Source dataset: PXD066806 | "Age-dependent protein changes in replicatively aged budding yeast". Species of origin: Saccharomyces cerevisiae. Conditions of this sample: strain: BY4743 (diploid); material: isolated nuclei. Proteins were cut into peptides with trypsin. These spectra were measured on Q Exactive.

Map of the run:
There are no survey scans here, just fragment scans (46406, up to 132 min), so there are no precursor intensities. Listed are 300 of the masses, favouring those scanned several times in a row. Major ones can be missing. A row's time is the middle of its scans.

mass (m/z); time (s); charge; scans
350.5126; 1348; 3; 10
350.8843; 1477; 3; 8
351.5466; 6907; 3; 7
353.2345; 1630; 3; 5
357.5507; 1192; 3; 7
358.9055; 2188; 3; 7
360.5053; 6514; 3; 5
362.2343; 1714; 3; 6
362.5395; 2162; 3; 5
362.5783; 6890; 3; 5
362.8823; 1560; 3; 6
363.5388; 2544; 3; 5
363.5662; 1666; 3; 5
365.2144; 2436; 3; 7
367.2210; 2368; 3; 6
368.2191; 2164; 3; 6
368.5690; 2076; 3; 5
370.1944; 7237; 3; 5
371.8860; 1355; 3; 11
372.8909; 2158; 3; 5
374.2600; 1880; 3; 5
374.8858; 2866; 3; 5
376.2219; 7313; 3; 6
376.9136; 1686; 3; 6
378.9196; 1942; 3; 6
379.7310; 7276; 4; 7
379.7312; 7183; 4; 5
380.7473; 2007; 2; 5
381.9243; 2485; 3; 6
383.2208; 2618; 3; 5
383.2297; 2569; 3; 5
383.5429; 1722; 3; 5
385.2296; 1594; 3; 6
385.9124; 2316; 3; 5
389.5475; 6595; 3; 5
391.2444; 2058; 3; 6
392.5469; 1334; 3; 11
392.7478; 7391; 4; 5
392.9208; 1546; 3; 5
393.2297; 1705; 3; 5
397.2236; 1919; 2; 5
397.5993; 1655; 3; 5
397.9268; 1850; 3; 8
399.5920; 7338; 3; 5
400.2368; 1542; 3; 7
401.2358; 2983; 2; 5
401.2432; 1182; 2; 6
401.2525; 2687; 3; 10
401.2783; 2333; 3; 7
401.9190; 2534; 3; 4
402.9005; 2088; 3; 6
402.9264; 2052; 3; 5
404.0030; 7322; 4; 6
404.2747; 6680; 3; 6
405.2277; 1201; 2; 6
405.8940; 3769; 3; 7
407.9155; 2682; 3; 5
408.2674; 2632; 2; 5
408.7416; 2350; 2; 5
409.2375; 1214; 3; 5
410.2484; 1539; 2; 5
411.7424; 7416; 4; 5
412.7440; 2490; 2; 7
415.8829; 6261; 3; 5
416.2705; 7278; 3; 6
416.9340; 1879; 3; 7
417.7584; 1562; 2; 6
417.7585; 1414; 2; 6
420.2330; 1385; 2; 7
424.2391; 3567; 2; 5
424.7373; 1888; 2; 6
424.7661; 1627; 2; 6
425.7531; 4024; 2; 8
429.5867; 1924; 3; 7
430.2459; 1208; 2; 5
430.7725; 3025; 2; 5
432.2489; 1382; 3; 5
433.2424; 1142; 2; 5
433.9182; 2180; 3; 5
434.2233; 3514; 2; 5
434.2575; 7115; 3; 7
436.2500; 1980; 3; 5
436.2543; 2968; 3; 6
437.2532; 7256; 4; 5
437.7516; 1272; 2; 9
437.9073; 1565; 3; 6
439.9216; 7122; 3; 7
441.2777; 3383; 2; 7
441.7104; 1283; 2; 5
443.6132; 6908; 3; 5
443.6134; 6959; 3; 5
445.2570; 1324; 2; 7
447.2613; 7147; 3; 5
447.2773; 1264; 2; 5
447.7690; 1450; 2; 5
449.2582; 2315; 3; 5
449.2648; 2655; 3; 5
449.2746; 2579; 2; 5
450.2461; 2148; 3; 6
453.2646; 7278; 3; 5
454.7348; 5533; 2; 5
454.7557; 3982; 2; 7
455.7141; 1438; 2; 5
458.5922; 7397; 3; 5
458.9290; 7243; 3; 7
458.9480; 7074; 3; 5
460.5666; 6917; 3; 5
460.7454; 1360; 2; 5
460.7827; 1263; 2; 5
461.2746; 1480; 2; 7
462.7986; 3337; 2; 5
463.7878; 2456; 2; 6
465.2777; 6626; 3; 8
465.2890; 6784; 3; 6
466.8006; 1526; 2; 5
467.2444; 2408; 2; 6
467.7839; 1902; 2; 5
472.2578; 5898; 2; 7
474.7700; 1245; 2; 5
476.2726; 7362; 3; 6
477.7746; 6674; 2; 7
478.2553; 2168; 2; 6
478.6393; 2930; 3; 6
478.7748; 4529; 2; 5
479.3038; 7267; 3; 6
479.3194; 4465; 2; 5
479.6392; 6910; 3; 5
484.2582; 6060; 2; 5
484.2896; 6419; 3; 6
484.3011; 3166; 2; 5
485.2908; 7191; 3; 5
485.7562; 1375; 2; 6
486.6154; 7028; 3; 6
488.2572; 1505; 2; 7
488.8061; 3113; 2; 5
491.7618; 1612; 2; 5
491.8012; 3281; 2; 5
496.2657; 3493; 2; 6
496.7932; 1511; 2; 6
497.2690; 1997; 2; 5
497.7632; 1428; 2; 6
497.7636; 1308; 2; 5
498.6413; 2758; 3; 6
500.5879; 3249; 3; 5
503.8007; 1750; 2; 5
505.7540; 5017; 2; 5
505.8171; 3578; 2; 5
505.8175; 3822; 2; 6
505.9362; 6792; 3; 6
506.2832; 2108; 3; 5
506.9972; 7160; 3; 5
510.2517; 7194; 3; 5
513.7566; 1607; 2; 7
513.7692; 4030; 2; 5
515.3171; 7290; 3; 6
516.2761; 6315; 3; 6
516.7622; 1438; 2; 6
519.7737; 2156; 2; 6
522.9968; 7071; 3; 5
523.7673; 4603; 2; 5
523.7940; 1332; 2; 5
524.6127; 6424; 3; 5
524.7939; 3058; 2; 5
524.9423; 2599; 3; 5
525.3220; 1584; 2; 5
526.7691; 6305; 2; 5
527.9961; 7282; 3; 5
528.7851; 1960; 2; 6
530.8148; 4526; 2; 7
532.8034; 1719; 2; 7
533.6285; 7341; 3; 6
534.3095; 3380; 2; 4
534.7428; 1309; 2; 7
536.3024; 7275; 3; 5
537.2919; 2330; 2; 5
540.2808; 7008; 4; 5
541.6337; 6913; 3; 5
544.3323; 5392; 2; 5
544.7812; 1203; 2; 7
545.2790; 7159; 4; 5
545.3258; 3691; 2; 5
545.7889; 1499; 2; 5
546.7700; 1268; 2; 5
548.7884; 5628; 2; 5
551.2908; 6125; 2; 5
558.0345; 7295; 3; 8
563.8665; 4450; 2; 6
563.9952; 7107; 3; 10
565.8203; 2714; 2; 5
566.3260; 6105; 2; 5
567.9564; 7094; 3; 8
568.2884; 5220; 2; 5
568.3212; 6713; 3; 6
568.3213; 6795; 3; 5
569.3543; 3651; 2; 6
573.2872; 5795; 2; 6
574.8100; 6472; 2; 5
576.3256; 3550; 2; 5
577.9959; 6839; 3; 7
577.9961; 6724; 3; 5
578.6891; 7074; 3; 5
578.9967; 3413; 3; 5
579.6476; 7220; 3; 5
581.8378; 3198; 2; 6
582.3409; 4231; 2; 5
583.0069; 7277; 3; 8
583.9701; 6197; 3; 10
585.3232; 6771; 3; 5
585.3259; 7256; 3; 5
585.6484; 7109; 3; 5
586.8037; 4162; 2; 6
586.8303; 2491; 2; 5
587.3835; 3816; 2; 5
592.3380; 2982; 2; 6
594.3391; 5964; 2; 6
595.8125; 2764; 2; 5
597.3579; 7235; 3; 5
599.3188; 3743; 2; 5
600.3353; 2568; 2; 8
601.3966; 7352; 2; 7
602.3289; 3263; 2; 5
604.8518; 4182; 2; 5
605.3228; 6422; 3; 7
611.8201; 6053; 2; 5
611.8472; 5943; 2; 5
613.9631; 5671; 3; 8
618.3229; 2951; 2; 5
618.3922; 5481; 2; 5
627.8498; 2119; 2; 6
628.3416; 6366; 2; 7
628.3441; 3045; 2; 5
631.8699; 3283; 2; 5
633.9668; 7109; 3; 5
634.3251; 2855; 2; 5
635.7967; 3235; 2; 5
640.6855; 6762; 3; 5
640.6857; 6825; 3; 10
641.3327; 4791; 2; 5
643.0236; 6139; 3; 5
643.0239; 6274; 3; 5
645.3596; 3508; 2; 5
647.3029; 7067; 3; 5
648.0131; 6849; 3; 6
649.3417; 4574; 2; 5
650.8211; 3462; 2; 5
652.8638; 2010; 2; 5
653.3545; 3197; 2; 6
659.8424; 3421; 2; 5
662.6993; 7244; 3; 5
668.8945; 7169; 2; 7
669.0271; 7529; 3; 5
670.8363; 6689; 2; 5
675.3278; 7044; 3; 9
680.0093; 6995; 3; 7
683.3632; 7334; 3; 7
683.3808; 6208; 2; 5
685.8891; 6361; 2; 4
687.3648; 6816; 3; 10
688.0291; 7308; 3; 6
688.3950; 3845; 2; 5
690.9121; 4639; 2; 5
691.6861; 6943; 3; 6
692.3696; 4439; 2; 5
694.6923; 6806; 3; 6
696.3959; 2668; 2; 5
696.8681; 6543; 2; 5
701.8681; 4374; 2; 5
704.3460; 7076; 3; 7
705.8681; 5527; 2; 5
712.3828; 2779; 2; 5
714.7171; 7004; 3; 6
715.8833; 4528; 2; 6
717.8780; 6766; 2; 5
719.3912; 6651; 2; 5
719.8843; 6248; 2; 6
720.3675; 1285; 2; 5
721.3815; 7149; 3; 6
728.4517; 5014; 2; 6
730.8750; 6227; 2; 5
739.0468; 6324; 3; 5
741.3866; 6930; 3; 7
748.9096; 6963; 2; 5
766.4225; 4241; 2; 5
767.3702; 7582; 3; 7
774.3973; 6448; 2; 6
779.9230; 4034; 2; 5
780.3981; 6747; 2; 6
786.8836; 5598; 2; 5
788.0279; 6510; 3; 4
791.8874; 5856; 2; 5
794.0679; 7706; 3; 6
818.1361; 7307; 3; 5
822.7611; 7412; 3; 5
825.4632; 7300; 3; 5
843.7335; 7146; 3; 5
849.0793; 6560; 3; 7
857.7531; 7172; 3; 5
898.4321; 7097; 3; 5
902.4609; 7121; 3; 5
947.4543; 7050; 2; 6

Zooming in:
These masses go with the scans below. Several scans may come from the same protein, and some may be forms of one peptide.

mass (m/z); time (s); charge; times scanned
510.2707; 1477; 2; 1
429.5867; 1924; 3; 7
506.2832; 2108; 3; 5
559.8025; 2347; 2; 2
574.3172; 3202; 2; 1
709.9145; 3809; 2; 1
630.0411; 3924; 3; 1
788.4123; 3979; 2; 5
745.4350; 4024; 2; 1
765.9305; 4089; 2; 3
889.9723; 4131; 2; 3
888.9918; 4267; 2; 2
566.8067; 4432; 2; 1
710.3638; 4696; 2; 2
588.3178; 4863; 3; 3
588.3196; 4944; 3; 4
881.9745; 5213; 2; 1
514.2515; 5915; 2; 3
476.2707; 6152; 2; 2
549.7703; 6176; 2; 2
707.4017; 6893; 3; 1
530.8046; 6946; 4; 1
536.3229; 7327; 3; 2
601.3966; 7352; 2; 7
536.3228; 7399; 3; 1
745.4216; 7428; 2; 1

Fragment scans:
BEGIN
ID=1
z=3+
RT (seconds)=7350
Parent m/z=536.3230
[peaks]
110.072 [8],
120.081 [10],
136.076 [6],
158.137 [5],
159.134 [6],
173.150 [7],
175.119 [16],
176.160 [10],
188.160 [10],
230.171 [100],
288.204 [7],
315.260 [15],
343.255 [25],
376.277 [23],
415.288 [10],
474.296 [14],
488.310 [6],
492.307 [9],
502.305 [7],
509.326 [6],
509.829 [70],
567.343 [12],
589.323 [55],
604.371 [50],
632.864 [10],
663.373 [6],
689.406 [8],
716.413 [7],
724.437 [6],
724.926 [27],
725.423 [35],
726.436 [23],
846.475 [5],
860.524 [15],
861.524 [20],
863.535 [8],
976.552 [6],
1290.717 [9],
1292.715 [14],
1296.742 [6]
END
Ions assigned:
- 230.171: cleaved tag
- 315.260: a1
- 343.255: b1
- 376.277: y1
- 415.288: int GK[TMT6plex]
- 474.296: b2
- 502.305: b5²⁺
- 509.829: y5²⁺
- 567.343: y6²⁺
- 589.323: b3
- 604.371: y3
- 632.864: y7²⁺
Assignment: [TMT6plex]-LMN[Deamidated]GK[TMT6plex]PMK[TMT6plex]
Est. probability: 98%
Source protein: Plasma membrane ATPase 1 (PMA1, P05030)

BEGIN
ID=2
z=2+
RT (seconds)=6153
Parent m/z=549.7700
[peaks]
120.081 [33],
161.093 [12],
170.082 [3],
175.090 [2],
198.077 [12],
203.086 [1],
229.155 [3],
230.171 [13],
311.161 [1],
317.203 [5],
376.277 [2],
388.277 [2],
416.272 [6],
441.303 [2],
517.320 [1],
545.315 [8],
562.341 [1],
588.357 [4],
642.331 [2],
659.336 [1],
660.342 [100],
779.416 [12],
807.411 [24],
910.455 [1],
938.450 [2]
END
Ions assigned:
- 120.081: imm(F)
- 161.093: y2
- 175.090: int MA-CO
- 203.086: int MA
- 230.171: cleaved tag
- 317.203: b1
- 388.277: a2
- 416.272: b2
- 517.320: a3
- 545.315: b3
- 642.331: b4-H2O
- 660.342: b4
- 779.416: a5
- 807.411: b5
- 910.455: a6
- 938.450: b6
Assignment: [TMT6plex]-SVEDFMAA
Est. probability: 99%
Source protein: Plasma membrane ATPase 1 (PMA1, P05030) (or a close relative)

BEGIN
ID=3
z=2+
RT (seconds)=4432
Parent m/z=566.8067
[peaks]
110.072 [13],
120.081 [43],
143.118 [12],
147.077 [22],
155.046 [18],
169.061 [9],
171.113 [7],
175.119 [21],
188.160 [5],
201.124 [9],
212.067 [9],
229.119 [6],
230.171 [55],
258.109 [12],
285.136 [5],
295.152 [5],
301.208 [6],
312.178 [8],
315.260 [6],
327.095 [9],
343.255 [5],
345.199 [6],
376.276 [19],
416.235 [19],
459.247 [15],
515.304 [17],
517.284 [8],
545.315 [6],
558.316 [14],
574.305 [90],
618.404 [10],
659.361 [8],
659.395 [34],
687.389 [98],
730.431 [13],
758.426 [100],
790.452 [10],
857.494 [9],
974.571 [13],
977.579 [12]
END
Ions assigned:
- 143.118: int GI-CO
- 147.077: y2
- 171.113: int GI
- 201.124: int VE-CO
- 229.119: int VE
- 230.171: cleaved tag
- 258.109: y3-H2O
- 301.208: b1
- 416.235: b2
- 517.284: b3
- 574.305: b4
- 659.395: a5
- 687.389: b5
- 730.431: a6
- 758.426: b6
- 857.494: b7
Assignment: [TMT6plex]-ADTGIAVEGA
Est. probability: 99%
Source protein: Plasma membrane ATPase 1 (PMA1, P05030) (or a close relative)

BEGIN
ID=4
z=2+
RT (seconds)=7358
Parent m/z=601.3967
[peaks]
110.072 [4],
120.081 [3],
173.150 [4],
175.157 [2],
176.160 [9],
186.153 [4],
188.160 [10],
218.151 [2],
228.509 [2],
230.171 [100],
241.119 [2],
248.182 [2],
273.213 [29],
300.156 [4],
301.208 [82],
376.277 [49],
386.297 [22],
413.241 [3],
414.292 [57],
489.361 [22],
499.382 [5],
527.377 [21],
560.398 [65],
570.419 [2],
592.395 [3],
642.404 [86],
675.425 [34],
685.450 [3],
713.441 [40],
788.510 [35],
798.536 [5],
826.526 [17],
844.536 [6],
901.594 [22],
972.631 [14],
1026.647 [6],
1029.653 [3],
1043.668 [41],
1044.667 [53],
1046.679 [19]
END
Ions assigned:
- 230.171: cleaved tag
- 273.213: a1
- 300.156: int IDA
- 301.208: b1
- 376.277: y1
- 386.297: a2
- 413.241: int IIDA
- 414.292: b2
- 489.361: y2
- 499.382: a3
- 527.377: b3
- 560.398: y3
- 592.395: precursor-H2O²⁺
- 642.404: b4
- 675.425: y4
- 685.450: a5
- 713.441: b5
- 788.510: y5
- 826.526: b6
- 901.594: y6
Assignment: [TMT6plex]-AIIDALK[TMT6plex]
Est. probability: 99%
Source protein: Plasma membrane ATPase 1 (PMA1, P05030) (or a close relative)

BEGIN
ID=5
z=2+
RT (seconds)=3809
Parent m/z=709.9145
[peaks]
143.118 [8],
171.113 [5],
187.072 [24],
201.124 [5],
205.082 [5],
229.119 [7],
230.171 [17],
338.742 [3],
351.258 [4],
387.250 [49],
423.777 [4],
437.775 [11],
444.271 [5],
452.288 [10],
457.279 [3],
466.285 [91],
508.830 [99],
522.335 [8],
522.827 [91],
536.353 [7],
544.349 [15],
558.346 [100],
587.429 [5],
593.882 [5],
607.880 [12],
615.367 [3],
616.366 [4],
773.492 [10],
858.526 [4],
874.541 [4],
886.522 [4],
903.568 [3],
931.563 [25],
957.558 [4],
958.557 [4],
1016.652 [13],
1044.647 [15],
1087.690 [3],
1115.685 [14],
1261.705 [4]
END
Ions assigned:
- 143.118: int GI-CO
- 171.113: int GI
- 187.072: y2-H2O
- 201.124: int VE-CO
- 205.082: y2
- 229.119: int VE
- 230.171: cleaved tag
- 457.279: b5-H2O²⁺
- 466.285: b5²⁺
- 522.827: b6²⁺
- 558.346: b7²⁺
- 587.429: b1
- 607.880: b8²⁺
- 773.492: b3
- 874.541: b4
- 903.568: a5
- 931.563: b5
- 1016.652: a6
- 1044.647: b6
- 1087.690: a7
- 1115.685: b7
Assignment: [TMT6plex]-K[TMT6plex]ADTGIAVEG
Est. probability: 99%
Source protein: Plasma membrane ATPase 1 (PMA1, P05030) (or a close relative)

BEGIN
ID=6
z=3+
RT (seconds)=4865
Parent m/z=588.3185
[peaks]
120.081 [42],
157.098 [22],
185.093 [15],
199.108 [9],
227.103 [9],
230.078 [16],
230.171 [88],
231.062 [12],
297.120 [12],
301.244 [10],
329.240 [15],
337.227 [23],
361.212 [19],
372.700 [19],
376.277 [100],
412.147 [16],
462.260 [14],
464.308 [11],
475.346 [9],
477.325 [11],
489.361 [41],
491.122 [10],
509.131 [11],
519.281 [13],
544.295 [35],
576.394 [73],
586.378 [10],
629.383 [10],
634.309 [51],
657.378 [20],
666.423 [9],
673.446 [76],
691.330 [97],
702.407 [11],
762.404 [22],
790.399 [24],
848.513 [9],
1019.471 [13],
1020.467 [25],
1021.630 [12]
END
Ions assigned:
- 157.098: int GV
- 185.093: int PS
- 230.078: int ND
- 230.171: cleaved tag
- 337.227: y4²⁺
- 361.212: b1
- 376.277: y1
- 462.260: b2
- 489.361: y2
- 519.281: b3
- 576.394: y3
- 634.309: b4
- 673.446: y4
- 691.330: b5
- 762.404: a6
- 790.399: b6
- 1019.471: b8
Assignment: [TMT6plex]-MTGDGVNDAPSLK[TMT6plex]
Est. probability: 99%
Source protein: Plasma membrane ATPase 1 (PMA1, P05030) (or a close relative)

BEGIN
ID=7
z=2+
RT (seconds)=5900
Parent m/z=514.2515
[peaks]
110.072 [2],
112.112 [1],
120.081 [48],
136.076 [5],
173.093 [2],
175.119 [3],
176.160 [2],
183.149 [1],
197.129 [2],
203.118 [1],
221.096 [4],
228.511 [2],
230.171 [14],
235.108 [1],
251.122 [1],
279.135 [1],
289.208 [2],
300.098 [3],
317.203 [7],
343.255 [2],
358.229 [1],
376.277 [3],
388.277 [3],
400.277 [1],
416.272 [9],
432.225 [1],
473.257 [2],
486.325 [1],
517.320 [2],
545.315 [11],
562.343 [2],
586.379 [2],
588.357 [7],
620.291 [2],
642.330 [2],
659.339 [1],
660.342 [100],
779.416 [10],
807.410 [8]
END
Relative to scan 2, the neutral mass is about 71.04 Da lighter. Recurring here: that scan's b1, b2, b3, b4 and b5.
Ions assigned:
- 120.081: imm(F)
- 221.096: y2
- 230.171: cleaved tag
- 289.208: a1
- 317.203: b1
- 388.277: a2
- 416.272: b2
- 517.320: a3
- 545.315: b3
- 642.330: b4-H2O
- 660.342: b4
- 779.416: a5
- 807.410: b5
Assignment: [TMT6plex]-SVEDFMA
Est. probability: 90%
Source protein: Plasma membrane ATPase 1 (PMA1, P05030) (or a close relative)

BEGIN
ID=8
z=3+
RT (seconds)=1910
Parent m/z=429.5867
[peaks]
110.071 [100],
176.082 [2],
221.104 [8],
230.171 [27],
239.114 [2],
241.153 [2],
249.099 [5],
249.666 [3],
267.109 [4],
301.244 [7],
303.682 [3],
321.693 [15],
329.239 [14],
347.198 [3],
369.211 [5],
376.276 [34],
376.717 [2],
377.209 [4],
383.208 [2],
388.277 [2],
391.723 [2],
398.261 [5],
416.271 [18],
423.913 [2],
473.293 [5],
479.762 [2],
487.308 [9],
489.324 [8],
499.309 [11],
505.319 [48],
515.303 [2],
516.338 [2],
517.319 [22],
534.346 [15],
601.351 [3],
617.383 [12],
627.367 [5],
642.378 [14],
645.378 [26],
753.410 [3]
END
Ions assigned:
- 110.071: imm(H)
- 230.171: cleaved tag
- 239.114: int HE-CO
- 249.099: int HE-H2O
- 267.109: int HE
- 301.244: a1
- 321.693: y3²⁺
- 329.239: b1
- 376.276: y1
- 376.717: y4-H2O²⁺
- 377.209: y4-NH3²⁺
- 383.208: b5-NH3²⁺
- 388.277: a2
- 391.723: b5²⁺
- 398.261: b2-H2O
- 416.271: b2
- 423.913: precursor-NH3³⁺
- 479.762: y6²⁺
- 487.308: y2-H2O
- 489.324: a3
- 499.309: b3-H2O
- 505.319: y2
- 517.319: b3
- 617.383: a4
- 627.367: b4-H2O
- 642.378: y3
- 645.378: b4
- 753.410: y4-NH3
Assignment: [TMT6plex]-VSTQHEK[TMT6plex]
Est. probability: 99%
Source protein: Plasma membrane ATPase 1 (PMA1, P05030) (or a close relative)

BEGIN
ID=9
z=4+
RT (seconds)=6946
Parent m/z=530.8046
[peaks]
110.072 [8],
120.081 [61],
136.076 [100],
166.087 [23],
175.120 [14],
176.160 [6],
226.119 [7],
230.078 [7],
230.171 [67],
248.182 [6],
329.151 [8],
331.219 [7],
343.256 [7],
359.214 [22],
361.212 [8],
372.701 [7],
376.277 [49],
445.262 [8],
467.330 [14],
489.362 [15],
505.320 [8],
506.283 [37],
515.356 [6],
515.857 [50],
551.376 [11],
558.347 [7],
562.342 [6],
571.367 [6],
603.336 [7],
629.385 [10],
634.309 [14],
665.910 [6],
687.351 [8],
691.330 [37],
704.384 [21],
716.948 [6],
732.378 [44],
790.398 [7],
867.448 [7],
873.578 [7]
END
Relative to scan 6, this peptide measures about 357.26 Da heavier. Shared peaks include scan 6's b1, b4, b5, b6 and y1. Shifted by that mass, divided by the ion's charge: that scan's y4²⁺ to 515.857 (y5²⁺ here).
Ions assigned:
- 230.078: int GDG
- 230.171: cleaved tag
- 361.212: b1
- 376.277: y1
- 467.330: y4²⁺
- 515.857: y5²⁺
- 551.376: y6²⁺
- 634.309: b4
- 665.910: y8²⁺
- 691.330: b5
- 790.398: b6
Assignment: [TMT6plex]-MTGDGVNDAPSLK[TMT6plex]K[TMT6plex]
Est. probability: 95%
Source protein: Plasma membrane ATPase 1 (PMA1, P05030) (or a close relative)

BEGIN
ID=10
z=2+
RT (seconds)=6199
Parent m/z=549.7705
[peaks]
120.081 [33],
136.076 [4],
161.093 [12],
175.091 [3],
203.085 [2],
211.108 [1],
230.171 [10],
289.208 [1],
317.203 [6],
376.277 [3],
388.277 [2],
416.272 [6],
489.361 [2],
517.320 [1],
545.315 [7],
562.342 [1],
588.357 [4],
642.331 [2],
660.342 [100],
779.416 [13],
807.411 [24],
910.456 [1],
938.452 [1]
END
The same precursor as scan 2. Shared peaks include scan 2's b1, b2, b3, b4, b5, b6 and y2.
Ions assigned:
- 120.081: imm(F)
- 161.093: y2
- 175.091: int MA-CO
- 203.085: int MA
- 230.171: cleaved tag
- 289.208: a1
- 317.203: b1
- 388.277: a2
- 416.272: b2
- 517.320: a3
- 545.315: b3
- 642.331: b4-H2O
- 660.342: b4
- 779.416: a5
- 807.411: b5
- 910.456: a6
- 938.452: b6
Assignment: [TMT6plex]-SVEDFMAA
Est. probability: 99%
Source protein: Plasma membrane ATPase 1 (PMA1, P05030) (or a close relative)

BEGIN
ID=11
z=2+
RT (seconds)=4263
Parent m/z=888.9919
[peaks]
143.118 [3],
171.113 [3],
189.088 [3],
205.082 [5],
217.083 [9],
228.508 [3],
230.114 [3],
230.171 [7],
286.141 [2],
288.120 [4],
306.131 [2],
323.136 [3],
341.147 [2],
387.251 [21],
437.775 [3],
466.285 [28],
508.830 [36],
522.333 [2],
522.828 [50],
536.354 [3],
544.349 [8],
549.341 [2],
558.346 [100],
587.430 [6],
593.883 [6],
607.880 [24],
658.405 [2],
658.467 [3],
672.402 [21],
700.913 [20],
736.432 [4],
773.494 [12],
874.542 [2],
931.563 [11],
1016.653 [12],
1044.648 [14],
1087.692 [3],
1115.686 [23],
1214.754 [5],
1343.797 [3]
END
Compared with scan 5, this peptide measures about 358.15 Da heavier. Shared peaks include scan 5's b1, b3, b4, b5, b6, b7, b7²⁺ and b8²⁺.
Ions assigned:
- 143.118: int GI-CO
- 171.113: int GI
- 189.088: int DT-CO
- 205.082: y2
- 217.083: int DT
- 230.114: int GAT
- 230.171: cleaved tag
- 286.141: int VEG
- 288.120: y3-H2O
- 306.131: y3
- 549.341: b7-H2O²⁺
- 558.346: b7²⁺
- 587.430: b1
- 607.880: b8²⁺
- 658.467: b2
- 672.402: b9²⁺
- 700.913: b10²⁺
- 736.432: b11²⁺
- 773.494: b3
- 874.542: b4
- 931.563: b5
- 1016.653: a6
- 1044.648: b6
- 1087.692: a7
- 1115.686: b7
- 1214.754: b8
- 1343.797: b9
Assignment: [TMT6plex]-K[TMT6plex]ADTGIAVEGATDA
Est. probability: 99%
Source protein: Plasma membrane ATPase 1 (PMA1, P05030) (or a close relative)

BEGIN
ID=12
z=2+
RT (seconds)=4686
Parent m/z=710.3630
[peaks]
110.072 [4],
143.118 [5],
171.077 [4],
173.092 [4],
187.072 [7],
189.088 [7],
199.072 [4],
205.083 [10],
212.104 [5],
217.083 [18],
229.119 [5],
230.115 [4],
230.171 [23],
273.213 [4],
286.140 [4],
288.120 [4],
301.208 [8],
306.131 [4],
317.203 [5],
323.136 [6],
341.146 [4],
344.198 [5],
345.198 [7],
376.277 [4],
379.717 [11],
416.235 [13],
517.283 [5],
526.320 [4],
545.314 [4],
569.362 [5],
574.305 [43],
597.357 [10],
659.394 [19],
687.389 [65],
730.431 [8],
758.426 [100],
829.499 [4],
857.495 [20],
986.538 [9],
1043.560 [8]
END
Compared with scan 3, this peptide measures about 287.11 Da heavier. Recurring here: scan 3's b1, b2, b3, b4, b5, b6 and b7.
Ions assigned:
- 173.092: int AT
- 187.072: y2-H2O
- 189.088: int DT-CO
- 199.072: int DT-H2O
- 205.083: y2
- 212.104: int GAT-H2O
- 217.083: int DT
- 229.119: int VE
- 230.115: int GAT
- 230.171: cleaved tag
- 273.213: a1
- 286.140: int VEG
- 288.120: y3-H2O
- 301.208: b1
- 306.131: y3
- 416.235: b2
- 517.283: b3
- 574.305: b4
- 659.394: a5
- 687.389: b5
- 730.431: a6
- 758.426: b6
- 829.499: a7
- 857.495: b7
- 986.538: b8
- 1043.560: b9
Assignment: [TMT6plex]-ADTGIAVEGATDA
Est. probability: 99%
Source protein: Plasma membrane ATPase 1 (PMA1, P05030) (or a close relative)

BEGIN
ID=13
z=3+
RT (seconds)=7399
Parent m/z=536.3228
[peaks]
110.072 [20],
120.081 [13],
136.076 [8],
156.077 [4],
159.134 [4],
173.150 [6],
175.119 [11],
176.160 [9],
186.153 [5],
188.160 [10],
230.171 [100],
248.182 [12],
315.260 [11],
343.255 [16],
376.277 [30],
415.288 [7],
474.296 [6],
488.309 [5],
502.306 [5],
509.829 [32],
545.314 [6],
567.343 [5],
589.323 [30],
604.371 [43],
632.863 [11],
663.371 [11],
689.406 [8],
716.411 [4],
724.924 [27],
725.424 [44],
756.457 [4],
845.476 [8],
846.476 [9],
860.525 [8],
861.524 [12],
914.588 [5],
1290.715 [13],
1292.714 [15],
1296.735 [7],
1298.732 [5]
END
Same precursor as scan 1. Shared peaks include scan 1's b2, b3, b5²⁺, y1, y3, y5²⁺, y6²⁺ and y7²⁺.
Ions assigned:
- 230.171: cleaved tag
- 315.260: a1
- 343.255: b1
- 376.277: y1
- 474.296: b2
- 502.306: b5²⁺
- 509.829: y5²⁺
- 567.343: y6²⁺
- 589.323: b3
- 604.371: y3
- 632.863: y7²⁺
Assignment: [TMT6plex]-LMN[Deamidated]GK[TMT6plex]PMK[TMT6plex]
Est. probability: 99%
Source protein: Plasma membrane ATPase 1 (PMA1, P05030)

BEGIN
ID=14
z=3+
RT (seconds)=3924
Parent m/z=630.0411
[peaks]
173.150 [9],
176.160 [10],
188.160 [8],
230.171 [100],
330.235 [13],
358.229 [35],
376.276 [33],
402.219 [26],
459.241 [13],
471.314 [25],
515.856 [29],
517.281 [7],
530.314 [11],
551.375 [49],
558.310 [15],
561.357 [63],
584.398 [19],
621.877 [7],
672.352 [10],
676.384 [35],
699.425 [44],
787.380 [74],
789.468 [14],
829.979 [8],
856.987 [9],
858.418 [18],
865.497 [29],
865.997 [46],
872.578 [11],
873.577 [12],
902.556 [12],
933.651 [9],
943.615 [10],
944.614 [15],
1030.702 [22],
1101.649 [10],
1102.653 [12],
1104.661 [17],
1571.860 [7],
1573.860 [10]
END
Relative to scan 9, the neutral mass is about 232.09 Da lighter. The peaks in common include scan 9's y1, y5²⁺ and y6²⁺. Shifted by that mass: that scan's b4 to 402.219 (b2 here), b5 to 459.241 (b3 here), b6 to 558.310 (b4 here).
Ions assigned:
- 230.171: cleaved tag
- 376.276: y1
- 402.219: b2
- 459.241: b3
- 515.856: y5²⁺
- 530.314: a4
- 551.375: y6²⁺
- 558.310: b4
- 672.352: b5
- 787.380: b6
- 858.418: b7
- 933.651: y4
- 1030.702: y5
Assignment: [TMT6plex]-GDGVNDAPSLK[TMT6plex]K[TMT6plex]
Est. probability: 99%
Source protein: Plasma membrane ATPase 1 (PMA1, P05030) (or a close relative)

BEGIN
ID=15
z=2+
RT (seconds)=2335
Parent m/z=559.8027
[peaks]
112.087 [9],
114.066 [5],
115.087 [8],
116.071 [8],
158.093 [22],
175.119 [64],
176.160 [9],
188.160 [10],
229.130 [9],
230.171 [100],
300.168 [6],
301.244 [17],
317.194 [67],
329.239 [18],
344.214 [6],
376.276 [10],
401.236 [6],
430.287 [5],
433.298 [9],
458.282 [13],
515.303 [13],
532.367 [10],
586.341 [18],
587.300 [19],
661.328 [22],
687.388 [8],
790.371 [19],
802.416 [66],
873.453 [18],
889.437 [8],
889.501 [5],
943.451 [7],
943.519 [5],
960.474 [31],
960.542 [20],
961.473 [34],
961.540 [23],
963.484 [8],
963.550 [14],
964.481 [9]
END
Ions assigned:
- 112.087: imm(R-NH3)
- 158.093: y1-NH3
- 175.119: y1
- 229.130: y2-NH3
- 230.171: cleaved tag
- 300.168: y3-NH3
- 301.244: a1
- 317.194: y3
- 329.239: b1
- 430.287: a2
- 458.282: b2
- 515.303: b3
- 586.341: b4
- 661.328: y7
- 687.388: b5
- 790.371: y8
- 802.416: b6
- 873.453: b7
Assignment: [TMT6plex]-VEGATDAAR
Est. probability: 99%
Source protein: Plasma membrane ATPase 1 (PMA1, P05030) (or a close relative)

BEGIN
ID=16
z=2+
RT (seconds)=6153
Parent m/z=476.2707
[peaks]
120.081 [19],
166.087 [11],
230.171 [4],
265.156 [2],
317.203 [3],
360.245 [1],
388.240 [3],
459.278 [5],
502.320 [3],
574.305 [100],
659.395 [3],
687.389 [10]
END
Ions assigned:
- 120.081: imm(F)
- 166.087: y1
- 230.171: cleaved tag
- 265.156: y2
- 317.203: b1
- 360.245: a2
- 388.240: b2
- 459.278: b3
- 574.305: b4
- 659.395: a5
- 687.389: b5
Assignment: [TMT6plex]-SAADIVF
Est. probability: 99%
Source protein: Plasma membrane ATPase 1 (PMA1, P05030) (or a close relative)

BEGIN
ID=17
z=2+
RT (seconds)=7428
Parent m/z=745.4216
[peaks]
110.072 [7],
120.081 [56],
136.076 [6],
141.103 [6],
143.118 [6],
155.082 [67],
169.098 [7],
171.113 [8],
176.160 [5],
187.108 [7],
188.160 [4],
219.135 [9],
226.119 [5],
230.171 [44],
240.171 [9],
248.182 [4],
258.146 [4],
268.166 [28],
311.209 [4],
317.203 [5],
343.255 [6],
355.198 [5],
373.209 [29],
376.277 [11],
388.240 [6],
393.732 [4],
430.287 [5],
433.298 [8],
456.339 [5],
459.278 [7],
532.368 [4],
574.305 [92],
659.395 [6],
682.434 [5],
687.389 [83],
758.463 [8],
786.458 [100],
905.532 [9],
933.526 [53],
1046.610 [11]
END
Compared with scan 16, the neutral mass is about 538.30 Da heavier. Shared peaks include scan 16's b1, b2, b3, b4 and b5.
Ions assigned:
- 120.081: imm(F)
- 141.103: int AP-CO
- 143.118: int GL-CO
- 155.082: int PG
- 169.098: int AP
- 171.113: int GL
- 219.135: y2
- 226.119: int APG
- 230.171: cleaved tag
- 258.146: y3-H2O
- 268.166: int PGL
- 317.203: b1
- 355.198: y4-H2O
- 373.209: y4
- 388.240: b2
- 459.278: b3
- 574.305: b4
- 659.395: a5
- 687.389: b5
- 758.463: a6
- 786.458: b6
- 905.532: a7
- 933.526: b7
- 1046.610: b8
Assignment: [TMT6plex]-SAADIVFLAPGLS
Est. probability: 99%
Source protein: Plasma membrane ATPase 1 (PMA1, P05030) (or a close relative)

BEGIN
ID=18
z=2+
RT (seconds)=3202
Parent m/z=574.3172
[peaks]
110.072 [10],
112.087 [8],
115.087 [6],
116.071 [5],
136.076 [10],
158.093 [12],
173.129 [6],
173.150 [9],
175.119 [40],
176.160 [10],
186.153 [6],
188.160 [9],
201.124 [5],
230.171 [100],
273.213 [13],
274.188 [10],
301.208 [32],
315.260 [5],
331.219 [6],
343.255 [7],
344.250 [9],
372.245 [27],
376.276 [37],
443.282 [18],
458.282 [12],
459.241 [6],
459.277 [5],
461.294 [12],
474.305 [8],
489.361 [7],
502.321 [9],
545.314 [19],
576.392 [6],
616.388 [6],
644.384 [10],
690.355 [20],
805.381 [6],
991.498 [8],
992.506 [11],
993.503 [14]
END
Ions assigned:
- 112.087: imm(R-NH3)
- 158.093: y1-NH3
- 175.119: y1
- 230.171: cleaved tag
- 315.260: a1
- 343.255: b1
- 458.282: b2
- 545.314: b3
- 616.388: a4
- 644.384: b4
- 690.355: y6
- 805.381: y7
Assignment: [TMT6plex]-LDSVTNNR
Est. probability: 99%
Source protein: Transcriptional regulator CRZ1 (CRZ1, P53968)

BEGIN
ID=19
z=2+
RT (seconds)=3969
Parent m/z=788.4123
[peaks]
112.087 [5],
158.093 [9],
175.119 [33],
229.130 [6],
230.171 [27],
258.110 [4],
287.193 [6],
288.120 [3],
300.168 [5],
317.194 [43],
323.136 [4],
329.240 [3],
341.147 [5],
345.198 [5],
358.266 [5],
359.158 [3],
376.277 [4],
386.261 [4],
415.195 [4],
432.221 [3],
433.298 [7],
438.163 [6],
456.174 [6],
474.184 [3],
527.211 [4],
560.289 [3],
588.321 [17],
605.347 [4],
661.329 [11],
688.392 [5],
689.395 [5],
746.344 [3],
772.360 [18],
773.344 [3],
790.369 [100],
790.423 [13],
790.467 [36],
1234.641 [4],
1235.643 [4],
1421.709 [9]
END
Against scan 15, the neutral mass is about 457.22 Da heavier. Shared peaks include scan 15's y1, y3, y7 and y8.
Ions assigned:
- 112.087: imm(R-NH3)
- 158.093: y1-NH3
- 175.119: y1
- 229.130: y2-NH3
- 230.171: cleaved tag
- 258.110: int EGA
- 288.120: int ATD
- 300.168: y3-NH3
- 317.194: y3
- 345.198: b1
- 359.158: int EGAT
- 415.195: y4-NH3
- 432.221: y4
- 661.329: y7
- 772.360: y8-H2O
- 773.344: y8-NH3
- 790.369: y8
Assignment: [TMT6plex]-DTGIAVEGATDAAR
Est. probability: 90%
Source protein: Plasma membrane ATPase 1 (PMA1, P05030) (or a close relative)

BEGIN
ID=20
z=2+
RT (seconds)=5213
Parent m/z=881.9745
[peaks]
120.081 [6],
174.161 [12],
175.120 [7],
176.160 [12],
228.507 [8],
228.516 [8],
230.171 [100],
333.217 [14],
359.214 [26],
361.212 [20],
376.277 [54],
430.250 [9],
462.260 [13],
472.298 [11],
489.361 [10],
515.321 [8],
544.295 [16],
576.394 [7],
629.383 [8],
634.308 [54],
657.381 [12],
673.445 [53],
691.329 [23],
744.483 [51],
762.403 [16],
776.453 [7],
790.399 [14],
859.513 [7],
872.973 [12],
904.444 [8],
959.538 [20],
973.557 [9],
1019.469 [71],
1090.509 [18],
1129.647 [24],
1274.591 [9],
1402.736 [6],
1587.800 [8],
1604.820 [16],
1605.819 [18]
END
Same neutral mass as scan 6, in a different charge state, but 6 min later. Recurring here: that scan's b4, b5, b6, b8, y1, y2, y3 and y4.
Ions assigned:
- 230.171: cleaved tag
- 333.217: a1
- 361.212: b1
- 376.277: y1
- 462.260: b2
- 489.361: y2
- 576.394: y3
- 634.308: b4
- 673.445: y4
- 691.329: b5
- 744.483: y5
- 762.403: a6
- 790.399: b6
- 859.513: y6
- 872.973: precursor-H2O²⁺
- 904.444: b7
- 973.557: y7
- 1019.469: b8
- 1090.509: b9
- 1129.647: y9
- 1274.591: b11
- 1402.736: y12
Assignment: [TMT6plex]-MTGDGVNDAPSLK[TMT6plex]
Est. probability: 99%
Source protein: Plasma membrane ATPase 1 (PMA1, P05030) (or a close relative)

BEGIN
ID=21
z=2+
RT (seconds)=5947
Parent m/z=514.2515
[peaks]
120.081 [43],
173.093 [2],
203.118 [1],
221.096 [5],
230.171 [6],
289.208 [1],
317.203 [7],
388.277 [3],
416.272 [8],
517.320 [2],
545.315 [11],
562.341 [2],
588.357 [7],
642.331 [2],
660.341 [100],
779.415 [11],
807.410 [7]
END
Same precursor as scan 7. Recurring here: that scan's b1, b2, b3, b4, b5 and y2.
Ions assigned:
- 120.081: imm(F)
- 221.096: y2
- 230.171: cleaved tag
- 289.208: a1
- 317.203: b1
- 388.277: a2
- 416.272: b2
- 517.320: a3
- 545.315: b3
- 642.331: b4-H2O
- 660.341: b4
- 779.415: a5
- 807.410: b5
Assignment: [TMT6plex]-SVEDFMA
Est. probability: 98%
Source protein: Plasma membrane ATPase 1 (PMA1, P05030) (or a close relative)

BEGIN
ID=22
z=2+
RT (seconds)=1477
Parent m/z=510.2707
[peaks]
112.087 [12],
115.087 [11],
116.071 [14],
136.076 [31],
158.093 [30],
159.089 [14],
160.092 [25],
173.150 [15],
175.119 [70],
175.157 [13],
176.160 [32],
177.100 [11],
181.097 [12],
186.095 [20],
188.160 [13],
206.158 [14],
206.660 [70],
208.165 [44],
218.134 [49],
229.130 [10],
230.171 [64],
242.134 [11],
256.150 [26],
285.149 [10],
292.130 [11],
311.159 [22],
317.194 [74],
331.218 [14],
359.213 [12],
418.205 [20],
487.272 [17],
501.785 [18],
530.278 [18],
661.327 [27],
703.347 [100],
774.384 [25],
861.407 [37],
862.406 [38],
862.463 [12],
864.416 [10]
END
Relative to scan 15, this peptide measures about 99.06 Da lighter. Shared peaks include that scan's y1, y3 and y7. Moved by the same mass: scan 15's b2 to 359.213 (b1 here), b4 to 487.272 (b3 here), b6 to 703.347 (b5 here), b7 to 774.384 (b6 here).
Ions assigned:
- 112.087: imm(R-NH3)
- 158.093: y1-NH3
- 175.119: y1
- 229.130: y2-NH3
- 230.171: cleaved tag
- 317.194: y3
- 331.218: a1
- 359.213: b1
- 487.272: b3
- 661.327: y7
- 703.347: b5
- 774.384: b6
Assignment: [TMT6plex]-EGATDAAR
Est. probability: 98%
Source protein: Plasma membrane ATPase 1 (PMA1, P05030) (or a close relative)

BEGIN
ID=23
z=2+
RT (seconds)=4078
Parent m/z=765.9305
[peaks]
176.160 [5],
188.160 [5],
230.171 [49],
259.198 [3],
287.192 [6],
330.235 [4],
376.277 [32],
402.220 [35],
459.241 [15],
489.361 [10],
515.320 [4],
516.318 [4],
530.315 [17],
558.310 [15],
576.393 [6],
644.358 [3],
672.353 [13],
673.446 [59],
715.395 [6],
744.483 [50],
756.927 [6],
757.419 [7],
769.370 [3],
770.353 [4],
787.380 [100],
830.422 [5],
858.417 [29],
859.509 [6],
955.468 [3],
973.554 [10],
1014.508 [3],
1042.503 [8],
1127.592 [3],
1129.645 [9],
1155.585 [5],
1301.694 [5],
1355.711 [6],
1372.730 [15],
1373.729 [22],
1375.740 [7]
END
Compared with scan 6, the neutral mass is about 232.09 Da lighter. The peaks in common include that scan's y1, y2, y3 and y4. Shifted by that mass: that scan's b3 to 287.192 (b1 here), b4 to 402.220 (b2 here), b5 to 459.241 (b3 here), b6 to 558.310 (b4 here), b8 to 787.380 (b6 here).
Ions assigned:
- 230.171: cleaved tag
- 259.198: a1
- 287.192: b1
- 376.277: y1
- 402.220: b2
- 459.241: b3
- 489.361: y2
- 530.315: a4
- 558.310: b4
- 576.393: y3
- 644.358: a5
- 672.353: b5
- 673.446: y4
- 744.483: y5
- 756.927: precursor-H2O²⁺
- 757.419: precursor-NH3²⁺
- 769.370: b6-H2O
- 770.353: b6-NH3
- 787.380: b6
- 830.422: a7
- 858.417: b7
- 859.509: y6
- 955.468: b8
- 973.554: y7
- 1014.508: a9
- 1042.503: b9
- 1127.592: a10
- 1129.645: y9
- 1155.585: b10
Assignment: [TMT6plex]-GDGVNDAPSLK[TMT6plex]
Est. probability: 99%
Source protein: Plasma membrane ATPase 1 (PMA1, P05030) (or a close relative)

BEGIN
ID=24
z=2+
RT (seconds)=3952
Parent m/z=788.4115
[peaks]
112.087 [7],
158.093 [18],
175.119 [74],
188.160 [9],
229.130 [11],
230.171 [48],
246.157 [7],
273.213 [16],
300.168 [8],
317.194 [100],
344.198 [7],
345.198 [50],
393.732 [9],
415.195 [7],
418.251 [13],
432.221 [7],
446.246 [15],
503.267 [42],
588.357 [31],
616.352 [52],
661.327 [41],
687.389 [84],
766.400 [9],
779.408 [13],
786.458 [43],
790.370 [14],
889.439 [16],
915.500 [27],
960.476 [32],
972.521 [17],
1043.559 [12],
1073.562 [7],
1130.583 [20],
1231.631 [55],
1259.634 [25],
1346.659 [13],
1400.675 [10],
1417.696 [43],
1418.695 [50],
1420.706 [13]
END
The same precursor as scan 19 and at about the same time. Recurring here: scan 19's b1, y1, y3, y4, y7 and y8.
Ions assigned:
- 112.087: imm(R-NH3)
- 158.093: y1-NH3
- 175.119: y1
- 229.130: y2-NH3
- 230.171: cleaved tag
- 246.157: y2
- 300.168: y3-NH3
- 317.194: y3
- 345.198: b1
- 415.195: y4-NH3
- 418.251: a2
- 432.221: y4
- 446.246: b2
- 503.267: b3
- 588.357: a4
- 616.352: b4
- 661.327: y7
- 687.389: b5
- 779.408: precursor-H2O²⁺
- 786.458: b6
- 790.370: y8
- 889.439: y9
- 915.500: b7
- 960.476: y10
- 972.521: b8
- 1043.559: b9
- 1073.562: y11
- 1130.583: y12
- 1231.631: y13
- 1259.634: b11
Assignment: [TMT6plex]-DTGIAVEGATDAAR
Est. probability: 99%
Source protein: Plasma membrane ATPase 1 (PMA1, P05030) (or a close relative)

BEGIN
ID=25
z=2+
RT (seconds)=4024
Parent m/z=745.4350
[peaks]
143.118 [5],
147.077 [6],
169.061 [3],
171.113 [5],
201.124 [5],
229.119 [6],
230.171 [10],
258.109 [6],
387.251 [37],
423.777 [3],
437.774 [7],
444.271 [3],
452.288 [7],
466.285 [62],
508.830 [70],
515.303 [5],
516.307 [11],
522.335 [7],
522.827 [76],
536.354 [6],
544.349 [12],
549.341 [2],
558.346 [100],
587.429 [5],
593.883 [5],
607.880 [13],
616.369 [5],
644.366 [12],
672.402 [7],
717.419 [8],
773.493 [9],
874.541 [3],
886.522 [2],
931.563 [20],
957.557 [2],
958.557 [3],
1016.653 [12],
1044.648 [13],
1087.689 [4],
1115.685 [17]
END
Compared with scan 5, the neutral mass is about 71.04 Da heavier. The peaks in common include scan 5's b4, b5, b5²⁺, b6, b6²⁺, b7, b7²⁺ and b8²⁺.
Ions assigned:
- 143.118: int GI-CO
- 147.077: y2
- 171.113: int GI
- 201.124: int VE-CO
- 229.119: int VE
- 230.171: cleaved tag
- 258.109: y3-H2O
- 466.285: b5²⁺
- 522.827: b6²⁺
- 549.341: b7-H2O²⁺
- 558.346: b7²⁺
- 587.429: b1
- 607.880: b8²⁺
- 672.402: b9²⁺
- 773.493: b3
- 874.541: b4
- 931.563: b5
- 1016.653: a6
- 1044.648: b6
- 1087.689: a7
- 1115.685: b7
Assignment: [TMT6plex]-K[TMT6plex]ADTGIAVEGA
Est. probability: 99%
Source protein: Plasma membrane ATPase 1 (PMA1, P05030) (or a close relative)

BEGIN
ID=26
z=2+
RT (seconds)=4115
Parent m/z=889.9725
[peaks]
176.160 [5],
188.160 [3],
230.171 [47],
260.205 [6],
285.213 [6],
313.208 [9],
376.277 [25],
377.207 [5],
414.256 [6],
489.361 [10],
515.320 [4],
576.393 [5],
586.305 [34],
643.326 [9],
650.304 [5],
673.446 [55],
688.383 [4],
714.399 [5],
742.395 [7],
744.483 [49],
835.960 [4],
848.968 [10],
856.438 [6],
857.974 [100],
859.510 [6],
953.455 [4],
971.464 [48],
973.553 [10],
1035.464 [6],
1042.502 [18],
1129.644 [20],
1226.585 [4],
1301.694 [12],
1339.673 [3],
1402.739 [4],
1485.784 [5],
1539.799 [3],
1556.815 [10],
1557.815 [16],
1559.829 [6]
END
Compared with scan 20, the neutral mass is about 16.00 Da heavier. The peaks in common include that scan's y2, y3, y4, y5, y6, y7, y9 and y12. Shifted by that mass: that scan's b1 to 377.207, b4 to 650.304, b8 to 1035.464.
Ions assigned:
- 230.171: cleaved tag
- 376.277: y1
- 377.207: b1
- 414.256: b2-CH4SO
- 489.361: y2
- 576.393: y3
- 586.305: b4-CH4SO
- 643.326: b5-CH4SO
- 650.304: b4
- 673.446: y4
- 742.395: b6-CH4SO
- 744.483: y5
- 856.438: b7-CH4SO
- 857.974: precursor-CH4SO²⁺
- 859.510: y6
- 971.464: b8-CH4SO
- 973.553: y7
- 1035.464: b8
- 1042.502: b9-CH4SO
- 1129.644: y9
- 1226.585: b11-CH4SO
- 1301.694: y11
- 1339.673: b12-CH4SO
- 1402.739: y12
Assignment: [TMT6plex]-M[Oxidation]TGDGVNDAPSLK[TMT6plex]
Est. probability: 99%
Source protein: Plasma membrane ATPase 1 (PMA1, P05030) (or a close relative)

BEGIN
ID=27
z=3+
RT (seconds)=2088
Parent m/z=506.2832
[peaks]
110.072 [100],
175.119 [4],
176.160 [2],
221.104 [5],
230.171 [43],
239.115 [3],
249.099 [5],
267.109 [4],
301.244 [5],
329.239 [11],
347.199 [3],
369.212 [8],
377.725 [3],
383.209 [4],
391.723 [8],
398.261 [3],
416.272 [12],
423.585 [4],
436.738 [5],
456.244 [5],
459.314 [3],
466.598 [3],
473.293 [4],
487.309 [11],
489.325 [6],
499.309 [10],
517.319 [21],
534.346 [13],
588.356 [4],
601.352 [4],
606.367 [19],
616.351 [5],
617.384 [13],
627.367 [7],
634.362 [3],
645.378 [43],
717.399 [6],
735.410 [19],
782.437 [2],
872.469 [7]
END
Compared with scan 8, this peptide measures about 230.09 Da heavier. Recurring here: that scan's b1, b2, b3, b4 and b5²⁺. Shifted by that mass, divided by the ion's charge: scan 8's y1 to 606.367 (y3 here), y2 to 735.410 (y4 here), y3 to 872.469 (y5 here), y3²⁺ to 436.738 (y5²⁺ here).
Ions assigned:
- 110.072: imm(H)
- 230.171: cleaved tag
- 239.115: int HE-CO
- 249.099: int HE-H2O
- 267.109: int HE
- 301.244: a1
- 329.239: b1
- 383.209: b5-NH3²⁺
- 391.723: b5²⁺
- 398.261: b2-H2O
- 416.272: b2
- 436.738: y5²⁺
- 456.244: b6²⁺
- 459.314: int EK[TMT6plex]-CO
- 487.309: int EK[TMT6plex]
- 489.325: a3
- 499.309: b3-H2O
- 517.319: b3
- 588.356: y3-H2O
- 606.367: y3
- 616.351: int EK[TMT6plex]E
- 617.384: a4
- 627.367: b4-H2O
- 645.378: b4
- 717.399: y4-H2O
- 735.410: y4
- 782.437: b5
- 872.469: y5
Assignment: [TMT6plex]-VSTQHEK[TMT6plex]ET
Est. probability: 98%
Source protein: Plasma membrane ATPase 1 (PMA1, P05030)

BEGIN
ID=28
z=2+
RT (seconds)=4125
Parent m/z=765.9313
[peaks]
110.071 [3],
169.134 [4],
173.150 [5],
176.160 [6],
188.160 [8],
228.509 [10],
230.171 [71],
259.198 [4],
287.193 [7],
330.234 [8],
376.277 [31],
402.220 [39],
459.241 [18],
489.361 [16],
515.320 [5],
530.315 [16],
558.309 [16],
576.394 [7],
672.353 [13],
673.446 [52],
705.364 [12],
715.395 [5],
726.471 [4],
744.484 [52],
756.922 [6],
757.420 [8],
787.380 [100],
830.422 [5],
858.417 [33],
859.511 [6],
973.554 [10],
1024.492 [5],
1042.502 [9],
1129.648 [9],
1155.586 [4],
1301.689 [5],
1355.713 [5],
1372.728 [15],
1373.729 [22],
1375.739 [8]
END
Same precursor as scan 23. Shared peaks include that scan's y1, y2, y3, y4, y5, y6, y7 and y9.
Ions assigned:
- 230.171: cleaved tag
- 259.198: a1
- 287.193: b1
- 376.277: y1
- 402.220: b2
- 459.241: b3
- 489.361: y2
- 530.315: a4
- 558.309: b4
- 576.394: y3
- 672.353: b5
- 673.446: y4
- 726.471: y5-H2O
- 744.484: y5
- 756.922: precursor-H2O²⁺
- 757.420: precursor-NH3²⁺
- 787.380: b6
- 830.422: a7
- 858.417: b7
- 859.511: y6
- 973.554: y7
- 1024.492: b9-H2O
- 1042.502: b9
- 1129.648: y9
- 1155.586: b10
Assignment: [TMT6plex]-GDGVNDAPSLK[TMT6plex]
Est. probability: 99%
Source protein: Plasma membrane ATPase 1 (PMA1, P05030) (or a close relative)

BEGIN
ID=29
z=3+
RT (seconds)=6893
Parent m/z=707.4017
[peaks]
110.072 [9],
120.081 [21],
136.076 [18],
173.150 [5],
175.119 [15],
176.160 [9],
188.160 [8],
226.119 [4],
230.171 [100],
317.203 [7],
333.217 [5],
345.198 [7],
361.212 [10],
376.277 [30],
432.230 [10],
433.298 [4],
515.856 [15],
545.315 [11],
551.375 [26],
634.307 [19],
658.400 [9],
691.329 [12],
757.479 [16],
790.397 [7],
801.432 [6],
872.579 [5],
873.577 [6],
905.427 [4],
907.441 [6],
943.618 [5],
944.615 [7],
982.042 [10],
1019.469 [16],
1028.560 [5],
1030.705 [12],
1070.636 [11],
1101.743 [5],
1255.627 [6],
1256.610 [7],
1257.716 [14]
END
The same neutral mass as scan 9, in a different charge state. Shared peaks include scan 9's b1, b4, b5, b6, y1, y5²⁺ and y6²⁺.
Ions assigned:
- 230.171: cleaved tag
- 333.217: a1
- 361.212: b1
- 376.277: y1
- 515.856: y5²⁺
- 551.375: y6²⁺
- 634.307: b4
- 691.329: b5
- 790.397: b6
- 1019.469: b8
- 1030.705: y5
- 1101.743: y6
Assignment: [TMT6plex]-MTGDGVNDAPSLK[TMT6plex]K[TMT6plex]
Est. probability: 99%
Source protein: Plasma membrane ATPase 1 (PMA1, P05030) (or a close relative)

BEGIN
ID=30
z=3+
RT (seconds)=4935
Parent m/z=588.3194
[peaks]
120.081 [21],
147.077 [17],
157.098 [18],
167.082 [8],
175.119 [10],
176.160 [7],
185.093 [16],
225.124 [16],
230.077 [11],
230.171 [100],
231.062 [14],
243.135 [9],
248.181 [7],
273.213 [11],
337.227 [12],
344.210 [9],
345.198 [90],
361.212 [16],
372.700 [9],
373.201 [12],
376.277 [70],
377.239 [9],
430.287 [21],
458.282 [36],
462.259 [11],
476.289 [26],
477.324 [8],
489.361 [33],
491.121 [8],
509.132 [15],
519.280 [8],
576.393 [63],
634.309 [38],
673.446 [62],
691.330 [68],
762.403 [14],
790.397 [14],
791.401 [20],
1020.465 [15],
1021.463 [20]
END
The same neutral mass as scan 20, in a different charge state, but 5 min earlier. The peaks in common include that scan's b2, b4, b5, b6, y1, y2, y3 and y4.
Ions assigned:
- 157.098: int GV
- 167.082: int PS-H2O
- 185.093: int PS
- 230.077: int ND
- 230.171: cleaved tag
- 337.227: y4²⁺
- 361.212: b1
- 376.277: y1
- 462.259: b2
- 489.361: y2
- 519.280: b3
- 576.393: y3
- 634.309: b4
- 673.446: y4
- 691.330: b5
- 762.403: a6
- 790.397: b6
Assignment: [TMT6plex]-MTGDGVNDAPSLK[TMT6plex]
Est. probability: 99%
Source protein: Plasma membrane ATPase 1 (PMA1, P05030) (or a close relative)

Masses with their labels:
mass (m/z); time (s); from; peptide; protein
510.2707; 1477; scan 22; [TMT6plex]-EGATDAAR; PMA1 (or a close relative)
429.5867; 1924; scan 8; [TMT6plex]-VSTQHEK[TMT6plex]; PMA1 (or a close relative)
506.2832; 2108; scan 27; [TMT6plex]-VSTQHEK[TMT6plex]ET; PMA1
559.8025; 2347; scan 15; [TMT6plex]-VEGATDAAR; PMA1 (or a close relative)
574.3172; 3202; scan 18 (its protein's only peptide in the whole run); [TMT6plex]-LDSVTNNR; CRZ1 (rests on one peptide)
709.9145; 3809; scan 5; [TMT6plex]-K[TMT6plex]ADTGIAVEG; PMA1 (or a close relative)
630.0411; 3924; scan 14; [TMT6plex]-GDGVNDAPSLK[TMT6plex]K[TMT6plex]; PMA1 (or a close relative)
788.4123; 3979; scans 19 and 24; [TMT6plex]-DTGIAVEGATDAAR; PMA1 (or a close relative)
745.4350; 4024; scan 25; [TMT6plex]-K[TMT6plex]ADTGIAVEGA; PMA1 (or a close relative)
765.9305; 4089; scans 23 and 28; [TMT6plex]-GDGVNDAPSLK[TMT6plex]; PMA1 (or a close relative)
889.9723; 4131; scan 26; [TMT6plex]-M[Oxidation]TGDGVNDAPSLK[TMT6plex]; PMA1 (or a close relative)
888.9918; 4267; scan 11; [TMT6plex]-K[TMT6plex]ADTGIAVEGATDA; PMA1 (or a close relative)
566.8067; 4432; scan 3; [TMT6plex]-ADTGIAVEGA; PMA1 (or a close relative)
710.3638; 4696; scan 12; [TMT6plex]-ADTGIAVEGATDA; PMA1 (or a close relative)
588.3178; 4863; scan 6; [TMT6plex]-MTGDGVNDAPSLK[TMT6plex]; PMA1 (or a close relative)
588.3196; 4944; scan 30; [TMT6plex]-MTGDGVNDAPSLK[TMT6plex]; PMA1 (or a close relative)
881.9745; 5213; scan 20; [TMT6plex]-MTGDGVNDAPSLK[TMT6plex]; PMA1 (or a close relative)
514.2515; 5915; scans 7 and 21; [TMT6plex]-SVEDFMA; PMA1 (or a close relative)
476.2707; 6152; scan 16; [TMT6plex]-SAADIVF; PMA1 (or a close relative)
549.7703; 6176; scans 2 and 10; [TMT6plex]-SVEDFMAA; PMA1 (or a close relative)
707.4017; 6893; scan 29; [TMT6plex]-MTGDGVNDAPSLK[TMT6plex]K[TMT6plex]; PMA1 (or a close relative)
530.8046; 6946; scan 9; [TMT6plex]-MTGDGVNDAPSLK[TMT6plex]K[TMT6plex]; PMA1 (or a close relative)
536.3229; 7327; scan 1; [TMT6plex]-LMN[Deamidated]GK[TMT6plex]PMK[TMT6plex]; PMA1
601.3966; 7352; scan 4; [TMT6plex]-AIIDALK[TMT6plex]; PMA1 (or a close relative)
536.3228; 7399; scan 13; [TMT6plex]-LMN[Deamidated]GK[TMT6plex]PMK[TMT6plex]; PMA1
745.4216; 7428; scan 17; [TMT6plex]-SAADIVFLAPGLS; PMA1 (or a close relative)

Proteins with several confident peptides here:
- Scans 1, 2, 3, 4, 5, 6, 7, 8, 9, 10, 11, 12, 13, 14, 15, 16, 17, 19, 20, 21, 22, 23, 24, 25, 26, 27, 28, 29 and 30: 20 peptides of Plasma membrane ATPase 1 (PMA1, P05030). These scans cover residues 631-679, 885-892, 899-906 and 910-918 of its 918 residues. 18 of the peptides could also come from a close relative.